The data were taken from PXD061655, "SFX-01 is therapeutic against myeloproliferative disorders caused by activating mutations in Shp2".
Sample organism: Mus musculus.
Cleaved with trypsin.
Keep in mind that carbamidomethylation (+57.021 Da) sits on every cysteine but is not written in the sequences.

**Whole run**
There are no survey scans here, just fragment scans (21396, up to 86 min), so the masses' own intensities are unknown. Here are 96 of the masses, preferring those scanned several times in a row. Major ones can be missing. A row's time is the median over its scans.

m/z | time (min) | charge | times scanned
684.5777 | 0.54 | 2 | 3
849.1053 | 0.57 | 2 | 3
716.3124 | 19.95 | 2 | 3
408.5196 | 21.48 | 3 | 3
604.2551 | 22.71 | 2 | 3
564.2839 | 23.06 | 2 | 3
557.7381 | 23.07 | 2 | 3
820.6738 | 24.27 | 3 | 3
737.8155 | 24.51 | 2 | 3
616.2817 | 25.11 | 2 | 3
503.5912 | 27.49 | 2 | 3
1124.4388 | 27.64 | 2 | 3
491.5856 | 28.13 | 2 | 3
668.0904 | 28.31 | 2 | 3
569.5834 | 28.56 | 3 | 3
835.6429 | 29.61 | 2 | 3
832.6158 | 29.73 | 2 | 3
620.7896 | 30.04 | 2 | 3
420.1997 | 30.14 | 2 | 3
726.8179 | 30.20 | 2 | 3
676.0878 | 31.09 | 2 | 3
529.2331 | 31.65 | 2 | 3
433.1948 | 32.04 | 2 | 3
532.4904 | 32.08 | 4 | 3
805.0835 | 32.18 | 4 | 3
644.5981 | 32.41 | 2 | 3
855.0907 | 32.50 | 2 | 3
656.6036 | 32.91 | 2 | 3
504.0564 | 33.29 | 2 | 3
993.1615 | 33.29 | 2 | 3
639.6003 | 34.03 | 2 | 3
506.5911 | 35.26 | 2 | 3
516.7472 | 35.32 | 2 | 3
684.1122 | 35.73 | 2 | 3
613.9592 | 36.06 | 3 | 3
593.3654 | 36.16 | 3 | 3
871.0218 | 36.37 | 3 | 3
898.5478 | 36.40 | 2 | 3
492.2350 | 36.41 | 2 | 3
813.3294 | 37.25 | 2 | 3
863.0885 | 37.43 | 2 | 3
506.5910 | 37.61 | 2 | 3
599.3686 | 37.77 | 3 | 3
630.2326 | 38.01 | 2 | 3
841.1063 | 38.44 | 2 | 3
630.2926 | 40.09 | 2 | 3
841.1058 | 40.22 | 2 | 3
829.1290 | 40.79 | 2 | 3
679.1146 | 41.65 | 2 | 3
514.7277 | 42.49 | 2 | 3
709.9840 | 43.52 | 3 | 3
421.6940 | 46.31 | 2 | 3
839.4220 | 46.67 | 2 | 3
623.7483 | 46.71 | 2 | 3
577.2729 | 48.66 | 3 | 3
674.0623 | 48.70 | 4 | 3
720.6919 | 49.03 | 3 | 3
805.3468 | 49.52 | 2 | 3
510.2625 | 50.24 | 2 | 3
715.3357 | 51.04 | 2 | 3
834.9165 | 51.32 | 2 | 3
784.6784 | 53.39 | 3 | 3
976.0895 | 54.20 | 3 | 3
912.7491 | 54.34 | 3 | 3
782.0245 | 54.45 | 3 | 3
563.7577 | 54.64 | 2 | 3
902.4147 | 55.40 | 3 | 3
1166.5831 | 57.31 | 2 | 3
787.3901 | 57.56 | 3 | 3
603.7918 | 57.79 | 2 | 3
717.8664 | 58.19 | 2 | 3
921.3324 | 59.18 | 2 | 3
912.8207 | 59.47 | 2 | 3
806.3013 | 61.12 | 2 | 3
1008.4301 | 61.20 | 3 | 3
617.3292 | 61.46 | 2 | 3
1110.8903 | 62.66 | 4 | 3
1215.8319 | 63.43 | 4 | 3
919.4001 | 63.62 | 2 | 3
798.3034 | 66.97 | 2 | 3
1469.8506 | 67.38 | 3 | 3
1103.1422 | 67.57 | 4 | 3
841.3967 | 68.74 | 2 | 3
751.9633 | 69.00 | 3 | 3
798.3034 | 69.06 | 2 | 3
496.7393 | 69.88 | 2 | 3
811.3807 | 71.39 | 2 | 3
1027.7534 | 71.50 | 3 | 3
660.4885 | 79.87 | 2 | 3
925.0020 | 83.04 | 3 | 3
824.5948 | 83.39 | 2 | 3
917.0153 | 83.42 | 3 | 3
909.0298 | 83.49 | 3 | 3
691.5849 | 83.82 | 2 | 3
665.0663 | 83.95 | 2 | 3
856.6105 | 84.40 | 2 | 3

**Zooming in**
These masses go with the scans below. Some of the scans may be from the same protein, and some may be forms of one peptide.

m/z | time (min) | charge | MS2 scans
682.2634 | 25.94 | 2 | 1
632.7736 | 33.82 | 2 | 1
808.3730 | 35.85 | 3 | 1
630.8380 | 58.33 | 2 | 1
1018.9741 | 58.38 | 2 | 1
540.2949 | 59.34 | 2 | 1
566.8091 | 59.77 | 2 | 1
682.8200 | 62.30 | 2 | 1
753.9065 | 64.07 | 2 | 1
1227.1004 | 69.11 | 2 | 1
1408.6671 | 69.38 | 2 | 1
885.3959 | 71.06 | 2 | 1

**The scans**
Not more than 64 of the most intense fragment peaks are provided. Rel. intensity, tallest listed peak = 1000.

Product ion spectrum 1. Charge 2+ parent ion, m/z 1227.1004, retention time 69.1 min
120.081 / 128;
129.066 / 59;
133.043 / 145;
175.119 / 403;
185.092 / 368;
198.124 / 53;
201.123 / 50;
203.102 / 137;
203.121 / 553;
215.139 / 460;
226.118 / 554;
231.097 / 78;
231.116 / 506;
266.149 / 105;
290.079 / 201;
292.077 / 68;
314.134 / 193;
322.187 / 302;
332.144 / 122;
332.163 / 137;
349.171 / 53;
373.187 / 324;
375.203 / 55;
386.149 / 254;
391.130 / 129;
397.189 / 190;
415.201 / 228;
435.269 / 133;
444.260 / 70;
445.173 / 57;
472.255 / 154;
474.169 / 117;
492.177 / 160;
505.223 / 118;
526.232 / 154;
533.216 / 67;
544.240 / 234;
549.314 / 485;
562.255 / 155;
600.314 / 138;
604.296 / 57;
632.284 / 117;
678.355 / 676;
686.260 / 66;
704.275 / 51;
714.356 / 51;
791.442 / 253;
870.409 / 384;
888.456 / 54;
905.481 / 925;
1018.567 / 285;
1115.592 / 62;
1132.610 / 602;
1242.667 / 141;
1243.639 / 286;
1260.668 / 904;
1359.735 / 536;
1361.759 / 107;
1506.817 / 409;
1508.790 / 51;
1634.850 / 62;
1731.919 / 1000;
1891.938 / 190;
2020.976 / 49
Peak labels: {"y14": 1731.919, "y7": 905.481, "y10": 1260.668, "y5": 678.355, "y9": 1132.610, "internal PQ": 226.118, "a2": 203.121, "y11": 1359.735, "b2": 231.116, "y4": 549.314, "y12": 1506.817, "y1": 175.119, "internal TT-H2O": 185.092, "internal PQF": 373.187, "y2": 322.187, "y10-NH3": 1243.639, "y8": 1018.567, "internal CPQ": 386.149, "y6": 791.442, "b5-H2O": 544.240, "b4-H2O": 415.201, "internal EC": 290.079, "internal TTE-H2O": 314.134, "y15": 1891.938, "internal TTEC": 492.177, "b5": 562.255, "internal PQFV": 472.255, "imm C(cam)": 133.043, "y10-H2O": 1242.667, "internal PQFVQ": 600.314, "b3": 332.163, "internal TT": 203.102, "y3": 435.269, "internal TEC": 391.130, "imm F": 120.081, "internal TTE": 332.144, "internal TE": 231.097, "internal CPQF": 533.216, "y9-NH3": 1115.592, "y13": 1634.850, "internal QFV": 375.203, "y7-NH3": 888.456, "internal PQ-CO": 198.124, "internal PQFVQN": 714.356, "b6-H2O": 704.275, "internal VT": 201.123, "y16": 2020.976}
Sequences that fit:
1) MVTTECPQFVQNINIENLFR	secure

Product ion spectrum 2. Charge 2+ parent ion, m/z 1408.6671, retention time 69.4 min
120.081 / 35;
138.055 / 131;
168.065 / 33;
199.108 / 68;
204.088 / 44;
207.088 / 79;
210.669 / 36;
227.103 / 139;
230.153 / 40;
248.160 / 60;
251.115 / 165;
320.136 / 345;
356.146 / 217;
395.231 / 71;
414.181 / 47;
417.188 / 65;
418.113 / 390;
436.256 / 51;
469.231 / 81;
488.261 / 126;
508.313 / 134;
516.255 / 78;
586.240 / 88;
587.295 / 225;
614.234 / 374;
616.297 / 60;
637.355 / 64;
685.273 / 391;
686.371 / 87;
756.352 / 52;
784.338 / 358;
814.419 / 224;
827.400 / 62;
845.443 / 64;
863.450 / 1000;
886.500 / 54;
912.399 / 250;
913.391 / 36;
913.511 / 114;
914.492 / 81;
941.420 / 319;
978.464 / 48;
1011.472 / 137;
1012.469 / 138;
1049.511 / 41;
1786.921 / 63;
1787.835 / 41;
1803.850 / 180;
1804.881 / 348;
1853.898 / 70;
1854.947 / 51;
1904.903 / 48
Peak labels: {"y7": 863.450, "b3": 418.113, "b5": 614.234, "b3-H3PO4": 320.136, "internal PEE": 356.146, "b2": 251.115, "y4": 508.313, "a5": 586.240, "internal PEEL": 469.231, "b5-H3PO4": 516.255, "y3": 395.231, "b4-H3PO4": 417.188, "y5": 637.355, "y7-H2O": 845.443, "internal PEELF": 616.297, "y2": 248.160, "y8": 978.464, "internal PGMQ": 414.181, "y9": 1049.511, "y2-H2O": 230.153, "imm F": 120.081}
Sequences that fit:
1) (ac)-AHS(ph)PVQSGLPGMQNLKADPEELFTK	probable

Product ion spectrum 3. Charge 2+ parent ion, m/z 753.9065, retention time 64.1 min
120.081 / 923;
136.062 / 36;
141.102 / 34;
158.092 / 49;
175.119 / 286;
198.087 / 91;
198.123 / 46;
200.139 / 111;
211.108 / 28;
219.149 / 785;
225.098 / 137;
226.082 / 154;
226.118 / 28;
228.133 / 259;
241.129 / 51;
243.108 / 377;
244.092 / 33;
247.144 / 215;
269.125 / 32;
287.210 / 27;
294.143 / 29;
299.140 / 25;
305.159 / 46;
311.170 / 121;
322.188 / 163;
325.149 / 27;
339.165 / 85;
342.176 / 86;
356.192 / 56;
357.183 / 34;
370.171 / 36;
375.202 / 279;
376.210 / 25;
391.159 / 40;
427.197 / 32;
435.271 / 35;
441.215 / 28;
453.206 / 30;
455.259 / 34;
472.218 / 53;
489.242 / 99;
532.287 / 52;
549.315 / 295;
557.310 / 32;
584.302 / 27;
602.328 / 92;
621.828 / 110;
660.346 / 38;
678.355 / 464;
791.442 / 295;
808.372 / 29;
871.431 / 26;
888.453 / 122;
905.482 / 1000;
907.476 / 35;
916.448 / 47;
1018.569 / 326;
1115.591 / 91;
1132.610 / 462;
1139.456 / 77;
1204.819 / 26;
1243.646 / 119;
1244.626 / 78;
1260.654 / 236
Against scan 1, the neutral mass is about 946.39 Da lighter. Shared peaks include that scan's y2, y3, y4, y5, y6, y7, y8 and y9.
Peak labels: {"y7": 905.482, "imm F": 120.081, "a2": 219.149, "y5": 678.355, "y9": 1132.610, "internal QN": 243.108, "y8": 1018.569, "y4": 549.315, "y6": 791.442, "y1": 175.119, "b3": 375.202, "internal VQ": 228.133, "b2": 247.144, "y2": 322.188, "internal EN-H2O": 226.082, "y7-NH3": 888.453, "y10-NH3": 1243.646, "internal VQ-CO": 200.139, "y10-H2O++": 621.828, "b4": 489.242, "b5": 602.328, "y9-NH3": 1115.591, "internal VQN": 342.176, "internal QNI": 356.192, "b4-NH3": 472.218, "y4-NH3": 532.287, "y1-NH3": 158.092, "y2-NH3": 305.159, "y5-H2O": 660.346, "y3": 435.271, "internal VQNI": 455.259, "internal EN": 244.092}
Sequences that fit:
1) FVQNINIENLFR	secure

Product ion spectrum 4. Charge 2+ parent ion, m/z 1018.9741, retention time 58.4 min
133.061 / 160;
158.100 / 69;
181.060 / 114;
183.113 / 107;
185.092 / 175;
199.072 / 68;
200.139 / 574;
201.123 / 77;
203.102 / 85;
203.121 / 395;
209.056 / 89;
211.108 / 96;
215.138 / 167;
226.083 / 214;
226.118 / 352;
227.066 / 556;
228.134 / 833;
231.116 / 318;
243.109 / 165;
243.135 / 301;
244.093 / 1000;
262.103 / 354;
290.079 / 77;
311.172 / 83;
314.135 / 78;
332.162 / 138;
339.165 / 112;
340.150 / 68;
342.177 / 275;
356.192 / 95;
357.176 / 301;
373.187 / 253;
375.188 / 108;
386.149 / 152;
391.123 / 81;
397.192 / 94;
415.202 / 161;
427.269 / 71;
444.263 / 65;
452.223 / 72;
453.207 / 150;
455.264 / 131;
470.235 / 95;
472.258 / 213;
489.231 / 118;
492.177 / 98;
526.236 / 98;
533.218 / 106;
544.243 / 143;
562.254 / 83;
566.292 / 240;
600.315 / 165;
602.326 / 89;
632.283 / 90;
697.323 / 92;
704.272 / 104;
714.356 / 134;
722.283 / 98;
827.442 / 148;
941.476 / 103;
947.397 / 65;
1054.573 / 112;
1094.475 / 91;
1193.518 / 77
Against scan 1, this peptide measures about 416.25 Da lighter. Recurring here: scan 1's b2, b3 and b5. Moved by the same mass: that scan's y4 to 133.061 (y1 here), y5 to 262.103 (y2 here), y6 to 375.188 (y3 here), y7 to 489.231 (y4 here).
Peak labels: {"y2-H2O": 244.093, "a2": 203.121, "y2": 262.103, "b2": 231.116, "y3-H2O": 357.176, "internal VQN": 342.177, "internal PQF": 373.187, "internal PQFV": 472.258, "internal PQFVQ": 600.315, "b4-H2O": 415.202, "y1": 133.061, "internal CPQ": 386.149, "b5-H2O": 544.243, "b3": 332.162, "internal PQFVQN": 714.356, "internal VQNI": 455.264, "y4": 489.231, "y3": 375.188, "internal CPQF": 533.218, "b6-H2O": 704.272, "internal TTEC": 492.177, "b6": 722.283, "internal QNIN": 470.235, "internal QNI": 356.192, "b5": 562.254, "b8": 947.397}
Sequences that fit:
1) MVTTECPQFVQNINIEN	secure

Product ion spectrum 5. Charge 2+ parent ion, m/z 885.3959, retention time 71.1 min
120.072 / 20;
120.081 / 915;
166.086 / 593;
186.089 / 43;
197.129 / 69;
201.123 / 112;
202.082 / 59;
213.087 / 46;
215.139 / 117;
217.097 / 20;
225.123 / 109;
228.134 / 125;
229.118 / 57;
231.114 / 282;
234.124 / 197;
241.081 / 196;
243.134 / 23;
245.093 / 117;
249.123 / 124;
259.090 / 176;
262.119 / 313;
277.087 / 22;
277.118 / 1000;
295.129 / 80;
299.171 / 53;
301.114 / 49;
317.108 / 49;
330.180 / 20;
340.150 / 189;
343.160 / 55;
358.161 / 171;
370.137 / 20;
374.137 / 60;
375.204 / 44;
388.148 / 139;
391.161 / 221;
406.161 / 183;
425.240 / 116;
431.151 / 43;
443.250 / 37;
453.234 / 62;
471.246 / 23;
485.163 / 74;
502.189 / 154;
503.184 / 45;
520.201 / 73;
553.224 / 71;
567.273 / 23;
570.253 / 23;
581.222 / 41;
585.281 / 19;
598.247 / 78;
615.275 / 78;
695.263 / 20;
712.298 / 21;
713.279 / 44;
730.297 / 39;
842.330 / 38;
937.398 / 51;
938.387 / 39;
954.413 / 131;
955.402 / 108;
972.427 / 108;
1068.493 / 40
Peak labels: {"y2-H2O": 277.118, "imm F": 120.081, "y1": 166.086, "internal NF": 262.119, "internal NFE": 391.161, "internal NF-CO": 234.124, "b3-H2O": 340.150, "y3-H2O": 406.161, "b3": 358.161, "internal SDNA": 388.148, "b9-H2O": 954.413, "internal IN": 228.134, "a2": 215.139, "internal LD-CO": 201.123, "b2-H2O": 225.123, "b9": 972.427, "b9-NH3": 955.402, "y2": 295.129, "internal NFEE": 520.201, "y4-H2O": 553.224, "b4-H2O": 453.234, "internal NS": 202.082, "internal LD": 229.118, "internal DIN": 343.160, "internal NAI": 299.171, "internal DNA": 301.114, "internal NSD": 317.108, "internal INF": 375.204, "internal NSDN": 431.151, "internal NA": 186.089, "b10-NH3": 1068.493, "a4": 443.250, "b2": 243.134, "b5-H2O": 567.273, "b4": 471.246}
Sequences that fit:
1) ELDINSDNAINFEEF	secure

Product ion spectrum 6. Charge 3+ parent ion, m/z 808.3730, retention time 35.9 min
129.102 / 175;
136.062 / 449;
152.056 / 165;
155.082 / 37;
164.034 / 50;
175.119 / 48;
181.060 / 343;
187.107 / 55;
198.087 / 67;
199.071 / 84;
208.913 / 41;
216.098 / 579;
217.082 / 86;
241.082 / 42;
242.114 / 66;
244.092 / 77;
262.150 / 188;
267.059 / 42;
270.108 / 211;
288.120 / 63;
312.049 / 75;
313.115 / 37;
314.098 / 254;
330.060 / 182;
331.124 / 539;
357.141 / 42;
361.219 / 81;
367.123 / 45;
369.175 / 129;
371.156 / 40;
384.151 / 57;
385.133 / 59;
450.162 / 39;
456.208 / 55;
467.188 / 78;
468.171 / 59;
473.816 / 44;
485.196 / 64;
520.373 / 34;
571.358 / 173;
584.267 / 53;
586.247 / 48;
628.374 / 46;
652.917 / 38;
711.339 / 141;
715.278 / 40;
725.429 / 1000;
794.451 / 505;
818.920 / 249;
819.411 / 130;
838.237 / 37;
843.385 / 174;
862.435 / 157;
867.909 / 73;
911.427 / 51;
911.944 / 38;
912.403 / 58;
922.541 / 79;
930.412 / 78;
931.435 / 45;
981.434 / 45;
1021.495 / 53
Peak labels: {"y7": 725.429, "b2": 216.098, "b3": 331.124, "y8-H3PO4": 794.451, "b3-NH3": 314.098, "y16-H3PO4++": 818.920, "internal DAT-H2O": 270.108, "y2": 262.150, "b9": 843.385, "y5": 571.358, "y17-H3PO4++": 862.435, "internal SE": 217.082, "b2-NH3": 199.071, "y3": 361.219, "y9-H3PO4": 922.541, "b10": 930.412, "internal QD": 244.092, "y16++": 867.909, "b2-H2O": 198.087, "internal SPG": 242.114, "b5-H2O": 485.196, "internal DAT": 288.120, "b4-NH3": 385.133, "b10-H2O": 912.403, "b4-H2O": 384.151, "internal VS": 187.107, "b6-H2O": 584.267, "y17++": 911.427, "internal PGSEQS": 586.247, "y1": 175.119, "y6": 628.374, "internal PGSE": 371.156, "internal PG": 155.082, "b3-H2O": 313.115}
Sequences that fit:
1) SQDATVSPGSEQSEKS(ph)PGPIVSR	secure

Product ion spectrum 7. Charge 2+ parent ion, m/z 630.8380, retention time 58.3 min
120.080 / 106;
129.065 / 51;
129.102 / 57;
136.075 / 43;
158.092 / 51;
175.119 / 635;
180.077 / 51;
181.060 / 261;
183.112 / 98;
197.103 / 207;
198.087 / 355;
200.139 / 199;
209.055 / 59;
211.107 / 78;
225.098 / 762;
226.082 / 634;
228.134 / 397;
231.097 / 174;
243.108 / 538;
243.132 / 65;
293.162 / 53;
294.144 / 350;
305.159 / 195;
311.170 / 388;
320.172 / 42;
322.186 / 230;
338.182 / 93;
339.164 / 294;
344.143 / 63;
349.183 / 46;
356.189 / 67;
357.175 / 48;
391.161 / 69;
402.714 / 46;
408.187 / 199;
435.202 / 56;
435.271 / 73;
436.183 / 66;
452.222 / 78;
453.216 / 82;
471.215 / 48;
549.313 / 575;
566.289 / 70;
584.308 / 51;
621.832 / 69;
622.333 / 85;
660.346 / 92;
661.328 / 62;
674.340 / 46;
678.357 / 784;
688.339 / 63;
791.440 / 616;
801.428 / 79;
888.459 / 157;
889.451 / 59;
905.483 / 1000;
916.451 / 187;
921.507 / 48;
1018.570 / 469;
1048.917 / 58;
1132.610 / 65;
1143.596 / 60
Against scan 3, this peptide measures about 246.14 Da lighter. Recurring here: that scan's y2, y3, y4, y5, y6, y7, y8 and y9. Moved by the same mass: that scan's b4 to 243.108 (b2 here), b5 to 356.189 (b3 here).
Peak labels: {"y7": 905.483, "y5": 678.357, "b2-H2O": 225.098, "y1": 175.119, "b2-NH3": 226.082, "y6": 791.440, "y4": 549.313, "b2": 243.108, "y8": 1018.570, "internal NI": 228.134, "b3-NH3": 339.164, "y2": 322.186, "internal NI-CO": 200.139, "y2-NH3": 305.159, "y7-NH3": 888.459, "imm F": 120.080, "b3-H2O": 338.182, "y5-H2O": 660.346, "parent-H2O++ 13C": 622.333, "b4-H2O": 452.222, "y3": 435.271, "b5-NH3": 566.289, "parent-H2O++": 621.832, "b3": 356.189, "internal IE": 243.132, "y9": 1132.610, "y5-NH3": 661.328, "y1-NH3": 158.092, "internal NIE": 357.175}
Sequences that fit:
1) QNINIENLFR	secure

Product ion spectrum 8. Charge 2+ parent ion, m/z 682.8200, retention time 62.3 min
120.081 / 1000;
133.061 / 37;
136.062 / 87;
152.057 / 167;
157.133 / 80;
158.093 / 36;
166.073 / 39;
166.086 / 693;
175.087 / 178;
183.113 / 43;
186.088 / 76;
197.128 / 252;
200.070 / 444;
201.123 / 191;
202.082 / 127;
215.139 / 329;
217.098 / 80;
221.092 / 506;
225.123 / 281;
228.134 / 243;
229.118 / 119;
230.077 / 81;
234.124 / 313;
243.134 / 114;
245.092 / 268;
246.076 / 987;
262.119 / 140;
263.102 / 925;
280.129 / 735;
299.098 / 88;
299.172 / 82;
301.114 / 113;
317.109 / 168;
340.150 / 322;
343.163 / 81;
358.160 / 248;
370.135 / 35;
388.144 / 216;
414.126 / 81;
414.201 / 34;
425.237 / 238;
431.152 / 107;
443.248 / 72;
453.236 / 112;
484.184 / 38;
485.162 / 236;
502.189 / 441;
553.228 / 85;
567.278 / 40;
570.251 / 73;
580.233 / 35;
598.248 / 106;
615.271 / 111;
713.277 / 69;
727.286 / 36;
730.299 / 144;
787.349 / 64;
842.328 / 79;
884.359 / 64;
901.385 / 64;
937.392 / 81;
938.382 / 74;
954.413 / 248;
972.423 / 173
Relative to scan 5, this peptide measures about 405.15 Da lighter. Recurring here: scan 5's b2, b3, b9 and y1.
Peak labels: {"imm F": 120.081, "y2-NH3": 263.102, "y2": 280.129, "y1": 166.086, "a2": 215.139, "b3-H2O": 340.150, "b2-H2O": 225.123, "b3": 358.160, "b9-H2O": 954.413, "internal IN": 228.134, "internal SDNA": 388.144, "internal LD-CO": 201.123, "b9": 972.423, "internal NSD": 317.109, "y2-H2O": 262.119, "internal NS": 202.082, "internal LD": 229.118, "b2": 243.134, "internal DNA": 301.114, "b4-H2O": 453.236, "internal NSDN": 431.152, "internal NSD-H2O": 299.098, "internal NAI": 299.172, "internal DIN": 343.163, "internal DN": 230.077, "internal NA": 186.088, "b8": 901.385, "b7": 787.349, "b8-NH3": 884.359, "b5-H2O": 567.278, "internal NA-CO": 158.093}
Sequences that fit:
1) ELDINSDNAINF	secure

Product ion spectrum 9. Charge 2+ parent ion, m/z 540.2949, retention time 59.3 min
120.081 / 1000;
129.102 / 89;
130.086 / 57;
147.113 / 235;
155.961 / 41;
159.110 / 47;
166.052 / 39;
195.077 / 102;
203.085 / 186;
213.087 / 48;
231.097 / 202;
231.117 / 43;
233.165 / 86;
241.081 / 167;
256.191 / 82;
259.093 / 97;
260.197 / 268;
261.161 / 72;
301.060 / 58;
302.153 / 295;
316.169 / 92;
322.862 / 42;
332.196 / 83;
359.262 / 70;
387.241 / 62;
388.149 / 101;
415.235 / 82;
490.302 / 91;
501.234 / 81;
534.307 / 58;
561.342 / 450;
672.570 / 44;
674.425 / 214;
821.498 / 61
Peak labels: {"imm F": 120.081, "y5": 561.342, "internal AMV": 302.153, "y2": 260.197, "y1": 147.113, "y6": 674.425, "a2": 231.097, "internal AM": 203.085, "b2-H2O": 241.081, "b3-H2O": 388.149, "b2": 259.093, "internal LAM": 316.169, "y4": 490.302, "y1-H2O": 129.102, "internal FL-CO": 233.165, "internal FLA": 332.196, "internal LAMV": 415.235, "b4-H2O": 501.234, "internal FL": 261.161, "y3": 359.262, "y7": 821.498, "y1-NH3": 130.086, "internal MV": 231.117}
Sequences that fit:
1) EEFLAMVIK	secure

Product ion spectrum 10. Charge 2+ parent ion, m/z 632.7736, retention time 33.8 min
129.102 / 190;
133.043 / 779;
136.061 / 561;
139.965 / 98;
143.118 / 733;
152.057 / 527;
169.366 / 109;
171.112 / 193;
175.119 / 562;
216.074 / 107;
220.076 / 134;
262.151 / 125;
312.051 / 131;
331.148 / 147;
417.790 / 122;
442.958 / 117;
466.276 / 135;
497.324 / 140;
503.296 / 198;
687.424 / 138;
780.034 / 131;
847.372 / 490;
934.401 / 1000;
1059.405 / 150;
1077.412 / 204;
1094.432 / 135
Peak labels: {"y7": 934.401, "imm C(cam)": 133.043, "a2": 143.118, "y1": 175.119, "y6": 847.372, "y8-NH3": 1077.412, "y4": 503.296, "b2": 171.112, "b3": 331.148, "y8": 1094.432, "y2": 262.151}
Sequences that fit:
1) AVCSTY(ph)LQSR	secure

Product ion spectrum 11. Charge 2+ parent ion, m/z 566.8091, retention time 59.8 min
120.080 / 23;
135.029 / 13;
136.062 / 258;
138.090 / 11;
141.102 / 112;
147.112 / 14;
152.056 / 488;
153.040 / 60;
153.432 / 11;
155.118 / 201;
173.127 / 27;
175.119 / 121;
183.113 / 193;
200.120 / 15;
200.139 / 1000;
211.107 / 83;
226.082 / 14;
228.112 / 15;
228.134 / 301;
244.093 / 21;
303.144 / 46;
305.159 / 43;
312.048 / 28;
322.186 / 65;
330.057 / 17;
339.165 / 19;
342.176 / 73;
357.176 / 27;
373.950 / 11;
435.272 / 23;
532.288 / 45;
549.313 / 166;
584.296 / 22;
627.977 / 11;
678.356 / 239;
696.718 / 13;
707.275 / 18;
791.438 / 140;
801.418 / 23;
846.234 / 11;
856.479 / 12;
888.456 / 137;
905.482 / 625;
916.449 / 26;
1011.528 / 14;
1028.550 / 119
Relative to scan 7, the neutral mass is about 128.06 Da lighter. Recurring here: scan 7's y1, y2, y3, y4, y5, y6 and y7. Shifted by that mass: scan 7's b3 to 228.134 (b2 here).
Peak labels: {"a2": 200.139, "y7": 905.482, "b2": 228.134, "y5": 678.356, "y4": 549.313, "y6": 791.438, "y7-NH3": 888.456, "y1": 175.119, "b2-NH3": 211.107, "b3": 342.176, "y2": 322.186, "y4-NH3": 532.288, "y2-NH3": 305.159, "internal NIE": 357.176, "y3": 435.272, "imm F": 120.080, "b5": 584.296, "internal EN": 244.093, "internal NIE-H2O": 339.165, "internal EN-H2O": 226.082}
Sequences that fit:
1) NINIENLFR	secure

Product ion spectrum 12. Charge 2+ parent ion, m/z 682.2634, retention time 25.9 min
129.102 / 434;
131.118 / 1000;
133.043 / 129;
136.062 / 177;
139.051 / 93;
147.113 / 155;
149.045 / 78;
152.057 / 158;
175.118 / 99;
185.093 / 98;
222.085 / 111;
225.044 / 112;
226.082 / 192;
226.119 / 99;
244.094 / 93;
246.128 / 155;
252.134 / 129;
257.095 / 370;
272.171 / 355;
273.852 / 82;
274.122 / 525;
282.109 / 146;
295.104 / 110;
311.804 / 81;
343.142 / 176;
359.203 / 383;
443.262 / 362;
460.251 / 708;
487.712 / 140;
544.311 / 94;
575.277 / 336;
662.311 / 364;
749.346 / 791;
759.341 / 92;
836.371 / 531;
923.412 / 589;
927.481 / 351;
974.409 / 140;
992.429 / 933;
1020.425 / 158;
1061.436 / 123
Peak labels: {"y10-H3PO4": 992.429, "y7": 749.346, "y4": 460.251, "y9": 923.412, "y8": 836.371, "b2": 274.122, "y3": 359.203, "y6": 662.311, "y2": 272.171, "y5": 575.277, "b3-H3PO4": 343.142, "a2": 246.128, "imm C(cam)": 133.043, "y1": 175.118, "internal SP": 185.093}
Sequences that fit:
1) LCS(ph)SSSSDTSPR	secure

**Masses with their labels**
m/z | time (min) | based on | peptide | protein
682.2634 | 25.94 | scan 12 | LCS(ph)SSSSDTSPR | Zc3hc1
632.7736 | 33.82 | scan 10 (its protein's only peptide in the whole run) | AVCSTY(ph)LQSR | Hipk1 (or a close relative) (rests on one peptide)
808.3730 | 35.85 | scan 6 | SQDATVSPGSEQSEKS(ph)PGPIVSR | Zc3hc1
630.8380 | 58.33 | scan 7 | QNINIENLFR | S100a8
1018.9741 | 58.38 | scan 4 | MVTTECPQFVQNINIEN | S100a8
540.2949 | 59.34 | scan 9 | EEFLAMVIK | S100a8
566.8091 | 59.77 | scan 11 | NINIENLFR | S100a8
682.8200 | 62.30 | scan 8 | ELDINSDNAINF | S100a8
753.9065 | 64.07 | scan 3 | FVQNINIENLFR | S100a8
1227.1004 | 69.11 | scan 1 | MVTTECPQFVQNINIENLFR | S100a8
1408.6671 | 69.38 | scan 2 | (ac)-AHS(ph)PVQSGLPGMQNLKADPEELFTK | Stk24
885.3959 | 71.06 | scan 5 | ELDINSDNAINFEEF | S100a8

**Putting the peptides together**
- Scans 1, 3, 4, 5, 7, 8, 9 and 11: 8 peptides of Protein S100-A8 (S100a8, P27005). These scans cover residues 37-77 of its 89 residues.
- Scans 6 and 12: 2 peptides of Zinc finger C3HC-type protein 1 (Zc3hc1, Q80YV2). These scans cover residues 328-350 and 404-415 of its 501 residues.